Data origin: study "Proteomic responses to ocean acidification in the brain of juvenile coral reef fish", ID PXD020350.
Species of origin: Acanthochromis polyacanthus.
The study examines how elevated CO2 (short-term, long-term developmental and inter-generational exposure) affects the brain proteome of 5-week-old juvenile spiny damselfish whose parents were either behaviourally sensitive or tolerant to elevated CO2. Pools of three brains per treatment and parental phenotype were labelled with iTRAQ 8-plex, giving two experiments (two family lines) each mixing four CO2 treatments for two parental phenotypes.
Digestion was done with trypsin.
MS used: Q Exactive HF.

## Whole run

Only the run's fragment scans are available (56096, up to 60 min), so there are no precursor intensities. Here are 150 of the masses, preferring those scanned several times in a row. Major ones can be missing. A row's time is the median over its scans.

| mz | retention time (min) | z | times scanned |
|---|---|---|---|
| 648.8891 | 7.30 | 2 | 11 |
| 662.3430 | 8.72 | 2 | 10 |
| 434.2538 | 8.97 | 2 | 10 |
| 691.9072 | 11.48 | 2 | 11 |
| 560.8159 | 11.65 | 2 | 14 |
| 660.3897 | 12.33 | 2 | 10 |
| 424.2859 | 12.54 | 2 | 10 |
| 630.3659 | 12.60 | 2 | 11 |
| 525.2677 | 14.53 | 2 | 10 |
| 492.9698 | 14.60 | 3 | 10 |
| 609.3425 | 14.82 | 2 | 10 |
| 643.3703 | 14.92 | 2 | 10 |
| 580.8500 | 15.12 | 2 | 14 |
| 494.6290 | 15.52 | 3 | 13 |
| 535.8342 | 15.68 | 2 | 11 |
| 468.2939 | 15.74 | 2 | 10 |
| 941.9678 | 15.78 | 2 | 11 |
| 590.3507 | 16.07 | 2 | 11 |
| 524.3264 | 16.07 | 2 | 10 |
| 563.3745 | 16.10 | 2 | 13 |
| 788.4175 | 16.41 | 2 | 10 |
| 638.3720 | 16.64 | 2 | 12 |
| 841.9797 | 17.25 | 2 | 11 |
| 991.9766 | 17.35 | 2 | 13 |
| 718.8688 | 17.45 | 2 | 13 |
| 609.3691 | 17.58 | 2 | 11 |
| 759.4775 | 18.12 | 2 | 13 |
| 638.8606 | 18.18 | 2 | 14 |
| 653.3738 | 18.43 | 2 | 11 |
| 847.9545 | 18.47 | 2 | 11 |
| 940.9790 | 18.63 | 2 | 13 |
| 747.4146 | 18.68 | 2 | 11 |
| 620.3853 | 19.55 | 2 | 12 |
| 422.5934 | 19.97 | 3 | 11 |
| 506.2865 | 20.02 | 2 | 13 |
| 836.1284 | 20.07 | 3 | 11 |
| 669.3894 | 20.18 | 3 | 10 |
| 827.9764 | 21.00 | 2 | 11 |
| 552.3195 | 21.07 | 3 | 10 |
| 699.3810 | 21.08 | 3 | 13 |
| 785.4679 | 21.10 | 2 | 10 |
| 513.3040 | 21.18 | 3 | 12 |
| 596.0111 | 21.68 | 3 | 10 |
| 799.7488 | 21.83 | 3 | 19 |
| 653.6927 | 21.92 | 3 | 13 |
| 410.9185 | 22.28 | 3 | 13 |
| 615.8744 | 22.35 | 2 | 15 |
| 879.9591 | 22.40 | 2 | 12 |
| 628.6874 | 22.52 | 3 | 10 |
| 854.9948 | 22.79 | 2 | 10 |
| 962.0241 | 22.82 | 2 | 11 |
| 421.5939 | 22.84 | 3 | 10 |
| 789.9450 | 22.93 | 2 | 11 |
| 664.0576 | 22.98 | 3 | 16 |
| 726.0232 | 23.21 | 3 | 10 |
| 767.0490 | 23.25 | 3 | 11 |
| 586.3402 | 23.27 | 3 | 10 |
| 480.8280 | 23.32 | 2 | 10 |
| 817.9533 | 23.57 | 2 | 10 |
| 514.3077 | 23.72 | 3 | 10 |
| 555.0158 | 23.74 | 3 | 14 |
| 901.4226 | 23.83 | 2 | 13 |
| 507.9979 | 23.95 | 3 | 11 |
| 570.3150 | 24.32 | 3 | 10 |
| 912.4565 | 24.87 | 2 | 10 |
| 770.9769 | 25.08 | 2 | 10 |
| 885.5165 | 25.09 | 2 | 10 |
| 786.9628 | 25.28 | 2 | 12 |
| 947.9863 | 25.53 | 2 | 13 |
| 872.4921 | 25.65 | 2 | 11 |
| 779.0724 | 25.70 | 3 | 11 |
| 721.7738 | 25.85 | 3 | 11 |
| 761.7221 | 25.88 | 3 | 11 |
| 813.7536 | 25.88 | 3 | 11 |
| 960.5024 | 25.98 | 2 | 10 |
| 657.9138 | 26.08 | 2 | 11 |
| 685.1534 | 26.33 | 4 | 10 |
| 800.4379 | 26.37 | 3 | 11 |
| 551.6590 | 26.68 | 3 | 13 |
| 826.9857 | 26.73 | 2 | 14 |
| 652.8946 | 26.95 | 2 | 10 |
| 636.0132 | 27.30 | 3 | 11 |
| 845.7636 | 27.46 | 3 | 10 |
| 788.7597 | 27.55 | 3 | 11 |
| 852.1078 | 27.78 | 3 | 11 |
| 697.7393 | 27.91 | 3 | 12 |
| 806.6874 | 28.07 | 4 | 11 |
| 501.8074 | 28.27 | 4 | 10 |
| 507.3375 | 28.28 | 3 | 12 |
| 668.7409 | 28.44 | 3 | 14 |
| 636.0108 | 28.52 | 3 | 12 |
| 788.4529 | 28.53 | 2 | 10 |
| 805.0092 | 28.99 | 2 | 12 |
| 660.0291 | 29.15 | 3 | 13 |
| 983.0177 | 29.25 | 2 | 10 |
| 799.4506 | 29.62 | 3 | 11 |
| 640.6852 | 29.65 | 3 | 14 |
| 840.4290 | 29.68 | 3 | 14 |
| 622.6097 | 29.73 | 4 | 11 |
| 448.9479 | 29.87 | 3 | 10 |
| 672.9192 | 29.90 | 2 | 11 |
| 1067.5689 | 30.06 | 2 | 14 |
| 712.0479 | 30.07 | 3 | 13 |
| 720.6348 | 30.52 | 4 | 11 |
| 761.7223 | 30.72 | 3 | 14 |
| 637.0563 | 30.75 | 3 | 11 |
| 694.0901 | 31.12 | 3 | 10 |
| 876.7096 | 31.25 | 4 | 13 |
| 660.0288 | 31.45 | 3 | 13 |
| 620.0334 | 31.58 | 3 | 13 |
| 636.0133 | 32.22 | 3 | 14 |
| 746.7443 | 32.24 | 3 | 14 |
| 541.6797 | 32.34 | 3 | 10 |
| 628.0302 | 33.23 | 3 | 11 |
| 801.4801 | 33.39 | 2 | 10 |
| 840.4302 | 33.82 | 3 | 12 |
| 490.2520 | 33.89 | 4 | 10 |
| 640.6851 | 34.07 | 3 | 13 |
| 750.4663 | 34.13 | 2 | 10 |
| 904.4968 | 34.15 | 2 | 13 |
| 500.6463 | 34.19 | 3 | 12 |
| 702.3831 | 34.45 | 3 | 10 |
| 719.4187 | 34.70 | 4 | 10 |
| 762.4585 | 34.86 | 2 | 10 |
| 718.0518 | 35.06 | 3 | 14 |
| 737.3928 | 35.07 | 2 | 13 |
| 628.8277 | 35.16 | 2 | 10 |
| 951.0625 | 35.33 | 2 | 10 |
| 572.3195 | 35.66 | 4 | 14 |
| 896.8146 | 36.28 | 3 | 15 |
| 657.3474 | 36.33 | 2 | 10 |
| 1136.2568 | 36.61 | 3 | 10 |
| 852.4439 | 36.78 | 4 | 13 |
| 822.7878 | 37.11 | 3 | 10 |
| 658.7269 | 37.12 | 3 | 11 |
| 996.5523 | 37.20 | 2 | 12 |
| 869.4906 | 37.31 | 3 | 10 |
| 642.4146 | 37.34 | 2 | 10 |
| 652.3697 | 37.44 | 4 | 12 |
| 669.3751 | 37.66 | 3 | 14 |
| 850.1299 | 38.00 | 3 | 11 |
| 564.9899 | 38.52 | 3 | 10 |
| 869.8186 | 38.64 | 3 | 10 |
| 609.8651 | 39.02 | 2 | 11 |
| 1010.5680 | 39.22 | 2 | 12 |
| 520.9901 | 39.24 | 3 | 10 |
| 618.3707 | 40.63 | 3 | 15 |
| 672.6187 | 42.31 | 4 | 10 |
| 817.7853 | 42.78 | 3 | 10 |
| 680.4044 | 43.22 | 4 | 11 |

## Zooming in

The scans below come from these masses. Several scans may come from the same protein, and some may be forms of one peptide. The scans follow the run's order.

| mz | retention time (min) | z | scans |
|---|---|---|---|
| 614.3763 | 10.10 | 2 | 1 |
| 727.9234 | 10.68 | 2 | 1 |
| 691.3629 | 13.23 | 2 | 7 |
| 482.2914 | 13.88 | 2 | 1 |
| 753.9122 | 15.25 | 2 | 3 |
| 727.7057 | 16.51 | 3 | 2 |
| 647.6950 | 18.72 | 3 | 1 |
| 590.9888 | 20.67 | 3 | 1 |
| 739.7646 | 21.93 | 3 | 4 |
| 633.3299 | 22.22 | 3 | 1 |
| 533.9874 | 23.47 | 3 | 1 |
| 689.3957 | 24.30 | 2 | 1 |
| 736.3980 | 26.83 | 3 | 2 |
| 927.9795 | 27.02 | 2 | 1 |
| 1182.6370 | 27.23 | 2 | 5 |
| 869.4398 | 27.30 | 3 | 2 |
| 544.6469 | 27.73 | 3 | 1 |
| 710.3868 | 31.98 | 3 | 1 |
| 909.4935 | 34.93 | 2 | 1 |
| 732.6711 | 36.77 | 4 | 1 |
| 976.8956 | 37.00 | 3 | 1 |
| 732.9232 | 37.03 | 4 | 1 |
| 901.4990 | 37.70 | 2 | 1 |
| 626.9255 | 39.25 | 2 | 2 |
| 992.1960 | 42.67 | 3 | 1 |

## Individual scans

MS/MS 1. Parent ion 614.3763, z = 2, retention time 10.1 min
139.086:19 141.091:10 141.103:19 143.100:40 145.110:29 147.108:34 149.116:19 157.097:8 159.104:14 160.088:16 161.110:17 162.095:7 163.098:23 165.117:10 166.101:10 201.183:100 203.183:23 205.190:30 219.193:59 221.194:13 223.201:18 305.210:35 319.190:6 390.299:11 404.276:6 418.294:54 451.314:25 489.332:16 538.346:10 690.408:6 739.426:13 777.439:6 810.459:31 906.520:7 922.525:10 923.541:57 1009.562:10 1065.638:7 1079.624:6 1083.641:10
Proposed peptides: no reliable match

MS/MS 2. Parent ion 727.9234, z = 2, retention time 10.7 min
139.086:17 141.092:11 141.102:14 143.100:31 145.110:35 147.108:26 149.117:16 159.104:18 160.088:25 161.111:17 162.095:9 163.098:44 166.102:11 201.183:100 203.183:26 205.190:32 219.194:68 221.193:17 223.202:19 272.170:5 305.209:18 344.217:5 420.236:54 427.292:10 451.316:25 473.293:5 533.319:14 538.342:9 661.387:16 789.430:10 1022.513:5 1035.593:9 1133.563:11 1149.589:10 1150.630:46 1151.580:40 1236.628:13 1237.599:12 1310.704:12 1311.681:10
Proposed peptides:
* [+304.2054]-DLQQQSK[+304.2054], secure, 99%
Marked peaks: 420.24: b(1); 451.32: y(1); 305.21: tag ion; 661.39: b(3); 533.32: b(2); 789.43: b(4); 538.34: y(2); 1035.59: y(6)

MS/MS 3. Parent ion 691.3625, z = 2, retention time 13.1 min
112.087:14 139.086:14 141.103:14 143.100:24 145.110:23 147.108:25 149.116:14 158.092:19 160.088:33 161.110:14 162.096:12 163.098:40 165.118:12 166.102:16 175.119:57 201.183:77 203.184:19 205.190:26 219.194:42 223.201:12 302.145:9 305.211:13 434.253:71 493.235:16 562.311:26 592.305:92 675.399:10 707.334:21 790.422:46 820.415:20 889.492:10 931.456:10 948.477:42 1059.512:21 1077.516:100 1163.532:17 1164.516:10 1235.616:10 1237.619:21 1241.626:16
Proposed peptides:
* [+304.2054]-EQLDVSSGSR, secure, 99%
Marked peaks: 592.31: y(6); 434.25: b(1); 175.12: y(1); 790.42: b(4); 948.48: y(9); 562.31: b(2); 707.33: y(7); 820.42: y(8); 158.09: y(1)-NH3; 493.24: y(5); 112.09: Imm-R-NH3; 305.21: tag ion; 889.49: b(5); 675.40: b(3); 931.46: y(9)-NH3; 302.15: y(3)-NH3

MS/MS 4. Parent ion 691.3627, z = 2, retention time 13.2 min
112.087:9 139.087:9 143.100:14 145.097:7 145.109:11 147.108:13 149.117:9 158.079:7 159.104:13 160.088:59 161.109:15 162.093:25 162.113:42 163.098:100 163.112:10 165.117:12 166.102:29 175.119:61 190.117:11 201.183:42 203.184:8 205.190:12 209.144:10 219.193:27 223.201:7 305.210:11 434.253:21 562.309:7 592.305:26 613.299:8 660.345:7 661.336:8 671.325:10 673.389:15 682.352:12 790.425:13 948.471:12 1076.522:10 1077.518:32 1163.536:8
The same precursor as scan 3 and at about the same time. Recurring here: scan 3's b(1), b(2), b(4), y(1), y(6) and y(9).
Proposed peptides:
* [+304.2054]-EQLDVSSGSR, probable, 90%
Marked peaks: 175.12: y(1); 592.31: y(6); 434.25: b(1); 790.43: b(4); 682.35: precursor-H2O(2+); 948.47: y(9); 305.21: tag ion; 112.09: Imm-R-NH3; 562.31: b(2)

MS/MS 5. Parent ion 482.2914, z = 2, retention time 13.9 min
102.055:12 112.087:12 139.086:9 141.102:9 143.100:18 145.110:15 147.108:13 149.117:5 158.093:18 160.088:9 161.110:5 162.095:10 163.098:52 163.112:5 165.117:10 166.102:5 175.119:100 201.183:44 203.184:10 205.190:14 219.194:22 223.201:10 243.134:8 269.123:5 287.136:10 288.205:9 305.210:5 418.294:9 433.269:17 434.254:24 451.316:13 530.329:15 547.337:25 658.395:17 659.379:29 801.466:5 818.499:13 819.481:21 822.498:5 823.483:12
Proposed peptides: unidentified

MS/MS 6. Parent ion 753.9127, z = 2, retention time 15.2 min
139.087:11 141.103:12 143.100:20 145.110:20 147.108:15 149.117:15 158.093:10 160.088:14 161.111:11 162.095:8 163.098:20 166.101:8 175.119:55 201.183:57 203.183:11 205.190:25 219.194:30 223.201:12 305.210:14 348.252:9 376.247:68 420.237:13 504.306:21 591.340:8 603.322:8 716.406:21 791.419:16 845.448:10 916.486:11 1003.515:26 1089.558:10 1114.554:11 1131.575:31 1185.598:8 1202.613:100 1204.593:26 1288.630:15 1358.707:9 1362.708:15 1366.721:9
Proposed peptides:
* [+304.2054]-AQSAELNNSLR, secure, 99%
Marked peaks: 376.25: b(1); 175.12: y(1); 1131.58: y(10); 1003.52: y(9); 716.41: y(6); 504.31: b(2); 791.42: b(5); 916.49: y(8); 1114.55: y(10)-NH3; 845.45: y(7); 158.09: y(1)-NH3; 348.25: a(1); 603.32: y(5); 591.34: b(3)

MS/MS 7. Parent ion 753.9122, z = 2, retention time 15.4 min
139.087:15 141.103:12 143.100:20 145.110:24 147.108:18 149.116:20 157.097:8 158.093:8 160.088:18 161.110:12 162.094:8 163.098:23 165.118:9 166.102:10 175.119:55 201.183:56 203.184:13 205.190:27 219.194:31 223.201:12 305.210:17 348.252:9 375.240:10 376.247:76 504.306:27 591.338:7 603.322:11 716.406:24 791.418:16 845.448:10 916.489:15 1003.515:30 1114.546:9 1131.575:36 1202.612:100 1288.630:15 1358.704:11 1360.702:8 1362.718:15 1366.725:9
The same precursor as scan 6 and at about the same time. The peaks in common include that scan's b(5), y(1), y(5), y(6), y(7), y(8), y(9) and y(10).
Proposed peptides:
* [+304.2054]-AQSAELNNSLR, secure, 99%
Marked peaks: 1202.61: b(9)-NH3; 376.25: b(1); 175.12: y(1); 1131.58: y(10); 1003.52: y(9); 504.31: b(2); 716.41: y(6); 791.42: b(5); 916.49: y(8); 603.32: y(5); 845.45: y(7); 375.24: y(3); 1114.55: y(10)-NH3; 348.25: a(1); 158.09: y(1)-NH3; 591.34: b(3)

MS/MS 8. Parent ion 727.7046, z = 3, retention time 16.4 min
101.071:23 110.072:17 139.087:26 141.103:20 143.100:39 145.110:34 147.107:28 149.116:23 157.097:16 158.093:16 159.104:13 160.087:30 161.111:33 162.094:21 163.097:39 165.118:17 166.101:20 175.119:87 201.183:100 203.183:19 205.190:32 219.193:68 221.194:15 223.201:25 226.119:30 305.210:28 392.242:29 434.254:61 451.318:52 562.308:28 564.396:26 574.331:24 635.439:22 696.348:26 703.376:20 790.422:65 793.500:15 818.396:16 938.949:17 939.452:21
Against scan 4, this peptide measures about 799.38 Da heavier. The peaks in common include scan 4's b(1), b(2), b(4) and y(1).
Proposed peptides:
* [+304.2054]-EQLDVSSGSRDELQSAR, probable, 90%
Marked peaks: 175.12: y(1); 790.42: b(4); 434.25: b(1); 305.21: tag ion; 562.31: b(2); 696.35: y(13)(2+); 574.33: y(5); 101.07: Imm-Q; 703.38: y(6); 158.09: y(1)-NH3; 818.40: y(7)

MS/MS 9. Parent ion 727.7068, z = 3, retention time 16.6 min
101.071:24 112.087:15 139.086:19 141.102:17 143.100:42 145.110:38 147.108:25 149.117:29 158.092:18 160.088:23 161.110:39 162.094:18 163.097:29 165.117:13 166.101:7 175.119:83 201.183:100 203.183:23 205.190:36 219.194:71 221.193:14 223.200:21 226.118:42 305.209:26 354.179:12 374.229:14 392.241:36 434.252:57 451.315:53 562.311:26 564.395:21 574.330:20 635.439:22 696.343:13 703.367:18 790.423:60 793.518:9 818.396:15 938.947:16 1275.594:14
Same precursor as scan 8 and at about the same time. Recurring here: scan 8's b(1), b(2), b(4), y(1), y(5), y(6), y(7) and y(13)(2+).
Proposed peptides:
* [+304.2054]-EQLDVSSGSRDELQSAR, probable, 90%
Marked peaks: 175.12: y(1); 790.42: b(4); 434.25: b(1); 305.21: tag ion; 562.31: b(2); 101.07: Imm-Q; 574.33: y(5); 703.37: y(6); 158.09: y(1)-NH3; 818.40: y(7); 112.09: Imm-R-NH3; 1275.59: y(12)-NH3; 696.34: y(13)(2+)

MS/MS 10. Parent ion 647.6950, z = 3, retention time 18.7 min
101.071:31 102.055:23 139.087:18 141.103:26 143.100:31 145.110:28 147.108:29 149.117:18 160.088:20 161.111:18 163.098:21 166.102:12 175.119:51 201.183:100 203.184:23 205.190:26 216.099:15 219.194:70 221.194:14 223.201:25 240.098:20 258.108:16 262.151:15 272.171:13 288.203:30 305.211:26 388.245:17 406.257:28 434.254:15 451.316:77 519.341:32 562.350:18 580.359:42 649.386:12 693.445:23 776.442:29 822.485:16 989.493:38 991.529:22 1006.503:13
Proposed peptides:
* [+304.2054]-TLEQSQQELEK[+304.2054], secure, 99%
Marked peaks: 451.32: y(1); 580.36: y(2); 519.34: b(2); 101.07: Imm-Q; 776.44: b(4); 406.26: b(1); 305.21: tag ion; 693.45: y(3); 102.06: Imm-E; 991.53: b(6); 562.35: y(2)-H2O; 822.49: y(4)

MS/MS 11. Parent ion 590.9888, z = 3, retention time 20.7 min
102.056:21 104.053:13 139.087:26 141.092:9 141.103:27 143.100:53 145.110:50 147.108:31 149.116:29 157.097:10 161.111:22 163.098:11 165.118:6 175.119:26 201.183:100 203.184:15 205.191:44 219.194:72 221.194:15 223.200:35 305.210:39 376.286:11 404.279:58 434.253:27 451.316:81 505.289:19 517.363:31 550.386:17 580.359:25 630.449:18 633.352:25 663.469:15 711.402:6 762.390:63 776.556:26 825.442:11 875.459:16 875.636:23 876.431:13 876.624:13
Proposed peptides:
* [+304.2054]-EAQELANMEK[+304.2054], secure, 99%
Marked peaks: 451.32: y(1); 762.39: b(4); 305.21: tag ion; 434.25: b(1); 580.36: y(2); 633.35: b(3); 102.06: Imm-E; 505.29: b(2); 104.05: Imm-M; 825.44: y(4); 711.40: y(3)

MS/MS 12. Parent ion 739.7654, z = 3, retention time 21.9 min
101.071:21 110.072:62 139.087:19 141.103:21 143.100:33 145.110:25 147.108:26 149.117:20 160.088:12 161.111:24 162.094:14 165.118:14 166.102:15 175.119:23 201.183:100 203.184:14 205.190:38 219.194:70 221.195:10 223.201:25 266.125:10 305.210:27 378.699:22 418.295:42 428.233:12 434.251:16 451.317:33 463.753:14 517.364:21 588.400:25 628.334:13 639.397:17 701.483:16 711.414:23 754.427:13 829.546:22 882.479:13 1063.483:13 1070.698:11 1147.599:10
Proposed peptides:
* [+304.2054]-LVALQLQHQQDSTK[+304.2054], secure, 99%
Marked peaks: 110.07: Imm-H; 418.30: b(1); 451.32: y(1); 305.21: tag ion; 588.40: b(3); 829.55: b(5); 101.07: Imm-Q; 517.36: b(2); 639.40: y(3); 701.48: b(4); 882.48: y(5); 754.43: y(4); 1070.70: b(7); 1147.60: y(7)

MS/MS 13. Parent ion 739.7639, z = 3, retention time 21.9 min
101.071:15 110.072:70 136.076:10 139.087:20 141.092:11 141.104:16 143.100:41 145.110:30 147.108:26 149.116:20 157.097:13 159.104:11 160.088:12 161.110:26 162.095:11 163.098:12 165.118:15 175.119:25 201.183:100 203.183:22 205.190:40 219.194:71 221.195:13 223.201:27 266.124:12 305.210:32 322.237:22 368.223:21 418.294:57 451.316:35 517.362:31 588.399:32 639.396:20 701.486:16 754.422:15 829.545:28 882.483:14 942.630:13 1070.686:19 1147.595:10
Same precursor as scan 12 and at about the same time. The peaks in common include scan 12's b(4), b(5), b(7), y(1), y(3), y(4), y(5) and y(7).
Proposed peptides:
* [+304.2054]-LVALQLQHQQDSTK[+304.2054], secure, 99%
Marked peaks: 110.07: Imm-H; 418.29: b(1); 451.32: y(1); 588.40: b(3); 305.21: tag ion; 517.36: b(2); 829.55: b(5); 639.40: y(3); 1070.69: b(7); 701.49: b(4); 101.07: Imm-Q; 754.42: y(4); 882.48: y(5); 942.63: b(6); 1147.60: y(7)

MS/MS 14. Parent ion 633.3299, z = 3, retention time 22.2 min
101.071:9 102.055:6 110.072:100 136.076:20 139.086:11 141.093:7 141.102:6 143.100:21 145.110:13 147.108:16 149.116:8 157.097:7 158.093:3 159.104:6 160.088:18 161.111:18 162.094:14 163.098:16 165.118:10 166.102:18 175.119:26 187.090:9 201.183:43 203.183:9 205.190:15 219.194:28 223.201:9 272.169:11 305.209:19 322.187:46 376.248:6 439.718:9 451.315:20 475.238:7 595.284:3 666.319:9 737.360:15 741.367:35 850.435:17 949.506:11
Proposed peptides:
* [+304.2054]-ASYDHAVLAAGTDFR, secure, 99%
Marked peaks: 110.07: Imm-H; 322.19: y(2); 741.37: b(4); 175.12: y(1); 136.08: Imm-Y; 305.21: tag ion; 850.44: y(8); 737.36: y(7); 949.51: y(9); 439.72: b(5)(2+); 666.32: y(6); 475.24: b(6)(2+); 376.25: b(1); 158.09: y(1)-NH3; 595.28: y(5)

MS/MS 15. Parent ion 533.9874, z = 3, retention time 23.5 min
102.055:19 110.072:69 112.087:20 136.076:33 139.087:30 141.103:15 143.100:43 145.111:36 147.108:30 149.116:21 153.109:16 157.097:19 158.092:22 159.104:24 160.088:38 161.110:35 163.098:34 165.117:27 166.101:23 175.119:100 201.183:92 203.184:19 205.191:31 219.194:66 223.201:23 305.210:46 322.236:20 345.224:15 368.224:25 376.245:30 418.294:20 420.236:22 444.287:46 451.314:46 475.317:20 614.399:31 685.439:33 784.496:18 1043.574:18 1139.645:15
Proposed peptides:
* [+304.2054]-RPEEVAGLVGLR, secure, 99%
Marked peaks: 175.12: y(1); 444.29: y(4); 685.44: y(7); 614.40: y(6); 158.09: y(1)-NH3; 112.09: Imm-R-NH3; 102.06: Imm-E; 1043.57: b(7); 784.50: y(8); 345.22: y(3); 1139.65: y(11)

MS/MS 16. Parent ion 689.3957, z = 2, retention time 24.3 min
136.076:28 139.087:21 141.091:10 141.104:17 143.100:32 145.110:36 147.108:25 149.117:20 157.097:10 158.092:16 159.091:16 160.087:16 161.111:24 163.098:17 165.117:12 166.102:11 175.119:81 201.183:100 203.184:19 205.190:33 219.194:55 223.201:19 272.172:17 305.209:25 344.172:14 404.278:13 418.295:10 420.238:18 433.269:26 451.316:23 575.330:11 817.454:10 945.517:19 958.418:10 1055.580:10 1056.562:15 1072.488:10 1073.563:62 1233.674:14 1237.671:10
Proposed peptides:
* [+304.2054]-QQEITLWR, secure, 99%
Marked peaks: 175.12: y(1); 433.27: b(1); 945.52: y(7); 158.09: y(1)-NH3; 159.09: Imm-W; 344.17: y(2)-NH3; 575.33: y(4); 817.45: y(6)

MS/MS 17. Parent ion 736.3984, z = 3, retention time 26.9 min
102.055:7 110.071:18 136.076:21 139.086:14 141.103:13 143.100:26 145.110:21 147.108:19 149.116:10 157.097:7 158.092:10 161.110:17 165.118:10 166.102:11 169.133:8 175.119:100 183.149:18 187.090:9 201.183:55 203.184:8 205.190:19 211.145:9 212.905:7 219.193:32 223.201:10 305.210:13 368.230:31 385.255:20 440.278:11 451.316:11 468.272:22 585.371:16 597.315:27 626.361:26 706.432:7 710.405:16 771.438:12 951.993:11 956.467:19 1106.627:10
Proposed peptides:
* [+304.2054]-YEIMDGAPVRGESIPIR, secure, 99%
Marked peaks: 175.12: y(1); 368.23: y(3)-NH3; 597.32: b(2); 626.36: y(12)(2+); 468.27: b(1); 136.08: Imm-Y; 385.26: y(3); 956.47: b(5); 183.15: internal IP-CO; 585.37: y(5); 710.41: b(3); 305.21: tag ion; 771.44: y(7); 951.99: b(15)-NH3(2+); 440.28: a(1); 1106.63: y(10)-NH3; 158.09: y(1)-NH3; 211.15: internal IP; 102.06: Imm-E

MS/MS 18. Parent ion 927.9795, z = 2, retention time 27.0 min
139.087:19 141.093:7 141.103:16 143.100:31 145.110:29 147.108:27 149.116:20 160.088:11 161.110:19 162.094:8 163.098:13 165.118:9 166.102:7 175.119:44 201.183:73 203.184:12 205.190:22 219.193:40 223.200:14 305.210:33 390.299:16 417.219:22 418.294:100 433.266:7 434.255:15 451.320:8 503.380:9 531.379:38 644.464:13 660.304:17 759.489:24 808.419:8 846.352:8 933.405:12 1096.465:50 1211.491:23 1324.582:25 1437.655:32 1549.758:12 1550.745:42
Proposed peptides:
* [+304.2054]-LLLDYSGEGGEGGQR, secure, 99%
Marked peaks: 418.29: b(1); 1096.47: y(11); 175.12: y(1); 531.38: b(2); 305.21: tag ion; 1437.66: y(14); 1324.58: y(13); 759.49: b(4); 1211.49: y(12); 417.22: y(4); 660.30: y(7); 390.30: a(1); 644.46: b(3); 933.41: y(10); 503.38: a(2)

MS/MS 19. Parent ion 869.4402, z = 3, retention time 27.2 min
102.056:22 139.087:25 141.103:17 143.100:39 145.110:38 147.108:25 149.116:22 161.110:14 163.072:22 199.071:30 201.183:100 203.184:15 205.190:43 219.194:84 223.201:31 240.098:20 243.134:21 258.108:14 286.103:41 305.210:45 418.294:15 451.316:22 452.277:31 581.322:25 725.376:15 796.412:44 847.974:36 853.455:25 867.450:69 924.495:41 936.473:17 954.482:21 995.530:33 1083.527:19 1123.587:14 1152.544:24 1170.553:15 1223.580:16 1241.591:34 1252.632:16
Proposed peptides:
* [+304.2054]-FEGSAASESALEQAAK[+304.2054]EESG, secure, 99%
Marked peaks: 867.45: b(6); 305.21: tag ion; 796.41: b(5); 924.50: y(6); 1241.59: b(10); 995.53: y(7); 452.28: b(1); 853.46: y(5); 581.32: b(2); 1152.54: b(9)-H2O; 163.07: y(2); 102.06: Imm-E; 243.13: internal LE; 954.48: b(7); 240.10: internal EQ-H2O; 1083.53: b(8); 936.47: b(7)-H2O; 1223.58: b(10)-H2O; 1252.63: y(9); 725.38: b(4); 1170.55: b(9); 1123.59: y(8); 258.11: internal EQ

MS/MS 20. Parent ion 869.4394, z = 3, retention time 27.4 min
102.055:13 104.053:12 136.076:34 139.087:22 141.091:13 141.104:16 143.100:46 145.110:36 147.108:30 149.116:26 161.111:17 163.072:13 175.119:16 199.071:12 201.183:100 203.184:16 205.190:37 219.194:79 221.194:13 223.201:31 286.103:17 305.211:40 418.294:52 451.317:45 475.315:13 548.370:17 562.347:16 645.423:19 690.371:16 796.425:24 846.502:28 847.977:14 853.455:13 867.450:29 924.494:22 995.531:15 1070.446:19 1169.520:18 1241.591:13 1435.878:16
Same precursor as scan 19 and at about the same time. Recurring here: scan 19's b(5), b(6), b(10), y(2), y(5), y(6) and y(7).
Proposed peptides:
* [+304.2054]-FEGSAASESALEQAAK[+304.2054]EESG, probable, 90%
Marked peaks: 305.21: tag ion; 867.45: b(6); 796.43: b(5); 924.49: y(6); 995.53: y(7); 1241.59: b(10); 853.46: y(5); 102.06: Imm-E; 163.07: y(2)

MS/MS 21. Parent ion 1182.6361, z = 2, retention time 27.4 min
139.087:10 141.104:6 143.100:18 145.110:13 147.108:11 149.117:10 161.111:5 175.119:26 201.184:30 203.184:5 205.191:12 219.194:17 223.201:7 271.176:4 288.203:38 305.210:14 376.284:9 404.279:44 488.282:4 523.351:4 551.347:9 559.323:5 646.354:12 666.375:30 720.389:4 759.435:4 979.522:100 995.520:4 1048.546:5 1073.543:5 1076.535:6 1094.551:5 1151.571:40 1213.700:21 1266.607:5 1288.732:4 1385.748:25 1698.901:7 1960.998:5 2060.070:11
Proposed peptides: no reliable match

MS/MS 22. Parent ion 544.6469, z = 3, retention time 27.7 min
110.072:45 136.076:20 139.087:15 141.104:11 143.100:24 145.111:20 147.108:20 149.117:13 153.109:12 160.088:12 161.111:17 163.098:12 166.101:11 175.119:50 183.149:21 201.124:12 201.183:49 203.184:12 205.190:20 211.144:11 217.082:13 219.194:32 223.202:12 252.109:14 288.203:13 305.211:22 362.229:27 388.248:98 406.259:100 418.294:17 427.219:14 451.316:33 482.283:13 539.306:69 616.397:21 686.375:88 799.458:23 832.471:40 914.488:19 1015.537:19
Proposed peptides: unknown
Part of the spectrum fits: [+304.2054]-TPITDIFGGHIR, 3+, precursor 544.31. Ions: 175.12: y(1); 288.20: y(2); 482.28: y(4); 539.31: y(5); 616.40: b(3); 686.38: y(6); 799.46: y(7); 832.47: b(5); 914.49: y(8); 1015.54: y(9)

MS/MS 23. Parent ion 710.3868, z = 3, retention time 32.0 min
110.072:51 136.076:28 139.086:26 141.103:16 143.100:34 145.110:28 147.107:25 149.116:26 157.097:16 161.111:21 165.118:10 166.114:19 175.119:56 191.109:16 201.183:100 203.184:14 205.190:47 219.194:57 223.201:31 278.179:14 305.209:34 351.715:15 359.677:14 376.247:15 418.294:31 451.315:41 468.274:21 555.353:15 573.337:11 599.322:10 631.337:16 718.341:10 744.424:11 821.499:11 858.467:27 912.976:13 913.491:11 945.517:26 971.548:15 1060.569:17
Proposed peptides:
* [+304.2054]-YYLNLVLIDEEERR, secure, 99%
Marked peaks: 175.12: y(1); 136.08: Imm-Y; 858.47: b(4); 468.27: b(1); 166.11: y(2)(2+); 631.34: b(2); 971.55: b(5); 359.68: y(5)(2+); 744.42: b(3); 718.34: y(5)

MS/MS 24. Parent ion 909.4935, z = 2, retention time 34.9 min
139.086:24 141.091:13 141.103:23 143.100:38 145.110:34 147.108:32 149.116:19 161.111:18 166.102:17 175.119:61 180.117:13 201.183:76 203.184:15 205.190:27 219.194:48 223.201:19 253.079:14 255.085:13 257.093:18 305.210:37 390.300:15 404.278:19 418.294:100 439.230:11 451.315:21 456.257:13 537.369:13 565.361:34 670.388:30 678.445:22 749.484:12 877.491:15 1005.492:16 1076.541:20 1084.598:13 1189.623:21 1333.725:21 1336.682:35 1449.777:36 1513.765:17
Proposed peptides:
* [+304.2054]-LFLAGYDLTPTM[+15.9949]R, secure, 99%
Marked peaks: 418.29: b(1); 175.12: y(1); 305.21: tag ion; 1336.68: y(12)-CH4SO; 565.36: b(2); 670.39: y(6)-CH4SO; 678.45: b(3); 1189.62: y(11)-CH4SO; 1005.49: y(9)-CH4SO; 390.30: a(1); 877.49: precursor-CH4SO(2+); 1084.60: b(7); 537.37: a(2); 456.26: y(4)-CH4SO; 749.48: b(4)

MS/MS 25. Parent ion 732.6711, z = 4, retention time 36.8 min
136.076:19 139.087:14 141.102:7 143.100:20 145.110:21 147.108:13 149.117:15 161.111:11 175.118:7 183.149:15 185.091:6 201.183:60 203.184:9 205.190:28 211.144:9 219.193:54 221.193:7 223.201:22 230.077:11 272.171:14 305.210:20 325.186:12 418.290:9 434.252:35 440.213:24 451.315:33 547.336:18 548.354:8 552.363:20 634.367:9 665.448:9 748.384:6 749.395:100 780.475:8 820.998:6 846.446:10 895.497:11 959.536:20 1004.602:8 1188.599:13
Proposed peptides:
* [+304.2054]-ELSDPLNDVSLIK[+304.2054]DDLTK[+304.2054], secure, 99%
Marked peaks: 749.40: b(4); 434.25: b(1); 451.32: y(1); 440.21: internal DPLN; 305.21: tag ion; 959.54: b(6); 552.36: y(2); 547.34: b(2); 1188.60: b(8); 325.19: internal PLN; 895.50: y(5); 846.45: b(5); 634.37: b(3); 665.45: y(3); 780.48: y(4); 821.00: y(9)(2+)

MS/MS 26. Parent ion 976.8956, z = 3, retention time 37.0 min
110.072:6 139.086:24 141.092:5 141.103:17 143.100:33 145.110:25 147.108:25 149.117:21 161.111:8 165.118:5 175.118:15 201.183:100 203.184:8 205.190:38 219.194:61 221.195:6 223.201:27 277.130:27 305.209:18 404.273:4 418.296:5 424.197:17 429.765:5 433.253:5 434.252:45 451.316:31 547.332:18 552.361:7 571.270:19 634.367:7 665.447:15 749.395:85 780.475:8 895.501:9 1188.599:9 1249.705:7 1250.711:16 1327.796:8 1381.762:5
Proposed peptides:
* [+304.2054]-ELSDPLNDVSLIK[+304.2054]DDLTK[+304.2054] via the M+1 peak, secure, 99%
Marked peaks: 749.40: b(4); 434.25: b(1); 451.32: y(1); 305.21: tag ion; 547.33: b(2); 665.45: y(3); 1188.60: b(8); 895.50: y(5); 780.48: y(4); 1327.80: y(6); 552.36: y(2); 634.37: b(3)

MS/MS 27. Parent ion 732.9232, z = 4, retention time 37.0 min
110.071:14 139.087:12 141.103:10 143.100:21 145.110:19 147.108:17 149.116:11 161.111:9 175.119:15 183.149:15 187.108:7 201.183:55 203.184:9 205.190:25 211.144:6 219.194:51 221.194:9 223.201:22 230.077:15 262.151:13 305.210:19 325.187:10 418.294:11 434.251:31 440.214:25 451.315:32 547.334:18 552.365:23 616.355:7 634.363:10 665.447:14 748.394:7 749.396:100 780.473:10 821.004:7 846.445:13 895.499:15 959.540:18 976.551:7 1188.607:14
Proposed peptides:
* [+304.2054]-ELSDPLNDVSLIK[+304.2054]DDLTK[+304.2054] via the M+1 peak, secure, 99%
Marked peaks: 749.40: b(4); 451.32: y(1); 434.25: b(1); 440.21: internal DPLN; 552.37: y(2); 305.21: tag ion; 547.33: b(2); 959.54: b(6); 230.08: internal ND; 183.15: internal PL-CO; 895.50: y(5); 665.45: y(3); 1188.61: b(8); 846.45: b(5); 325.19: internal PLN; 634.36: b(3); 780.47: y(4); 187.11: internal VS; 976.55: y(12)-NH3(2+); 616.36: b(3)-H2O; 821.00: y(9)(2+); 211.14: internal PL

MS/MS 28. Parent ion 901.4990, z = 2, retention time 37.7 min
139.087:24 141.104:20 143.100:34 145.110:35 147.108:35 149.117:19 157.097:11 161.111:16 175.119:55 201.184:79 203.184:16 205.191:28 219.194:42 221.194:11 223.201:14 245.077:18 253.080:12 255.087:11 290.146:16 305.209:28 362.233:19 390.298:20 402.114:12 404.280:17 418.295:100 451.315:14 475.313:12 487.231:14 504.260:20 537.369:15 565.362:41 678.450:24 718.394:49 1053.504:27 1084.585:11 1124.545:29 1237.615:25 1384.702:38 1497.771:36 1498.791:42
Against scan 24, this peptide measures about 15.99 Da lighter. The peaks in common include scan 24's b(1), b(2), b(3), b(7) and y(1).
Proposed peptides:
* [+304.2054]-LFLAGYDLTPTMR, probable, 90%
Marked peaks: 418.30: b(1); 175.12: y(1); 718.39: y(6); 565.36: b(2); 1384.70: y(12); 1124.55: y(10); 1053.50: y(9); 1237.62: y(11); 678.45: b(3); 504.26: y(4); 390.30: a(1); 537.37: a(2); 487.23: y(4)-NH3; 1084.59: b(7)

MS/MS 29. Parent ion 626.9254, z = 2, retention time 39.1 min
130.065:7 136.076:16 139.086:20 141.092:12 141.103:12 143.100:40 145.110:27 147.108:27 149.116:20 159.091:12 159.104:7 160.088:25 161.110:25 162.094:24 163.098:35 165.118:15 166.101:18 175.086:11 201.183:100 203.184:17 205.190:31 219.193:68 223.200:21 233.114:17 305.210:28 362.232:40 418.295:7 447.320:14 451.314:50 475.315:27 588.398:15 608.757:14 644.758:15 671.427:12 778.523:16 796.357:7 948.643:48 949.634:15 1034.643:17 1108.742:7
Proposed peptides: no reliable match

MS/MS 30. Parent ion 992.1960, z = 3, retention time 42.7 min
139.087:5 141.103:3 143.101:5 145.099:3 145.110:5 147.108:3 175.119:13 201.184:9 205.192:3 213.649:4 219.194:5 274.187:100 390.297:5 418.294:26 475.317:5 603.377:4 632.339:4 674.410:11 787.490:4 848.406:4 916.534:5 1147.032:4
Proposed peptides:
* [+304.2054]-LGSYM[+15.9949]LRELTPGQHYYVALTSVR, uncertain, 60%
* something else, uncertain, 40%
Marked peaks: 274.19: y(2); 418.29: b(1); 175.12: y(1); 390.30: a(1); 475.32: b(2)

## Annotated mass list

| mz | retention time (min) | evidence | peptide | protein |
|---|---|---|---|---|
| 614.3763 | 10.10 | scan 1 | unassigned | - |
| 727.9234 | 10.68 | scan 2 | [+304.2054]-DLQQQSK[+304.2054] | Sarcolemma associated protein b (A0A3Q1EWA1) |
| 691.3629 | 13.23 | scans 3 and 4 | [+304.2054]-EQLDVSSGSR | Sarcolemma associated protein b (A0A3Q1EWA1) |
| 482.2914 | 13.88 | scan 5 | unassigned | - |
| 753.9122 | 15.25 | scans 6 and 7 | [+304.2054]-AQSAELNNSLR | Sarcolemma associated protein b (A0A3Q1EWA1) |
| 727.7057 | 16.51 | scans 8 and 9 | [+304.2054]-EQLDVSSGSRDELQSAR | Sarcolemma associated protein b (A0A3Q1EWA1) |
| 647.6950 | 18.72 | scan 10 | [+304.2054]-TLEQSQQELEK[+304.2054] | Sarcolemma associated protein b (A0A3Q1EWA1) |
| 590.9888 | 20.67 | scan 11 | [+304.2054]-EAQELANMEK[+304.2054] | Sarcolemma associated protein b (A0A3Q1EWA1) |
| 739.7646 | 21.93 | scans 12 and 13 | [+304.2054]-LVALQLQHQQDSTK[+304.2054] | Sarcolemma associated protein b (A0A3Q1EWA1) |
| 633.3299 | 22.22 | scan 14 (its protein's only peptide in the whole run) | [+304.2054]-ASYDHAVLAAGTDFR | Pre-mRNA-processing factor 39 (A0A3Q1G4Q9) (rests on one peptide) |
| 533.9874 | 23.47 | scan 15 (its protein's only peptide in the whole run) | [+304.2054]-RPEEVAGLVGLR | Protein FMC1 homolog (A0A3Q1FQS7) (rests on one peptide) |
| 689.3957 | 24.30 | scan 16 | [+304.2054]-QQEITLWR | VPS26, retromer complex component B (A0A3Q1GNB9) |
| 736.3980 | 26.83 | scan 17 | [+304.2054]-YEIMDGAPVRGESIPIR | VPS26, retromer complex component B (A0A3Q1GNB9) |
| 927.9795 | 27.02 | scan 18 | [+304.2054]-LLLDYSGEGGEGGQR | Rho GTPase activating protein 39 (A0A3Q1GAI9) |
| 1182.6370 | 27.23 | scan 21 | unassigned | - |
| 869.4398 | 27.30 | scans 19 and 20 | [+304.2054]-FEGSAASESALEQAAK[+304.2054]EESG | VPS26, retromer complex component B (A0A3Q1GNB9) |
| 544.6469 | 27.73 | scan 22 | unassigned | - |
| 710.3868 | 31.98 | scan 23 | [+304.2054]-YYLNLVLIDEEERR | VPS26, retromer complex component B (A0A3Q1GNB9) |
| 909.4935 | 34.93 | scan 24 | [+304.2054]-LFLAGYDLTPTM[+15.9949]R | VPS26, retromer complex component B (A0A3Q1GNB9) |
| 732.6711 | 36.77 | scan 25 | [+304.2054]-ELSDPLNDVSLIK[+304.2054]DDLTK[+304.2054] | Sarcolemma associated protein b (A0A3Q1EWA1) |
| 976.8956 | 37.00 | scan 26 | [+304.2054]-ELSDPLNDVSLIK[+304.2054]DDLTK[+304.2054] via the M+1 peak | Sarcolemma associated protein b (A0A3Q1EWA1) |
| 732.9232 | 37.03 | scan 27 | [+304.2054]-ELSDPLNDVSLIK[+304.2054]DDLTK[+304.2054] via the M+1 peak | Sarcolemma associated protein b (A0A3Q1EWA1) |
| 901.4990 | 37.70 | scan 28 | [+304.2054]-LFLAGYDLTPTMR | VPS26, retromer complex component B (A0A3Q1GNB9) |
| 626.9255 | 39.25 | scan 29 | unassigned | - |
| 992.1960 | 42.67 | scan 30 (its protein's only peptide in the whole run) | [+304.2054]-LGSYM[+15.9949]LRELTPGQHYYVALTSVR (uncertain) | Sushi, nidogen and EGF-like domain-containing protein 1 (A0A3Q1FCU9), if the peptide is right (rests on one peptide) |

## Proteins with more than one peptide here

- Scans 2, 3, 4, 6, 7, 8, 9, 10, 11, 12, 13, 25, 26 and 27: 8 peptides of Sarcolemma associated protein b (A0A3Q1EWA1). These scans cover residues 5-22, 44-53, 100-116, 171-177, 280-301 and 303-316 of its 404 residues.
- Scans 16, 17, 19, 20, 23, 24 and 28: 5 peptides of VPS26, retromer complex component B (A0A3Q1GNB9). These scans cover residues 231-260, 270-283, 287-294 and 314-333 of its 333 residues.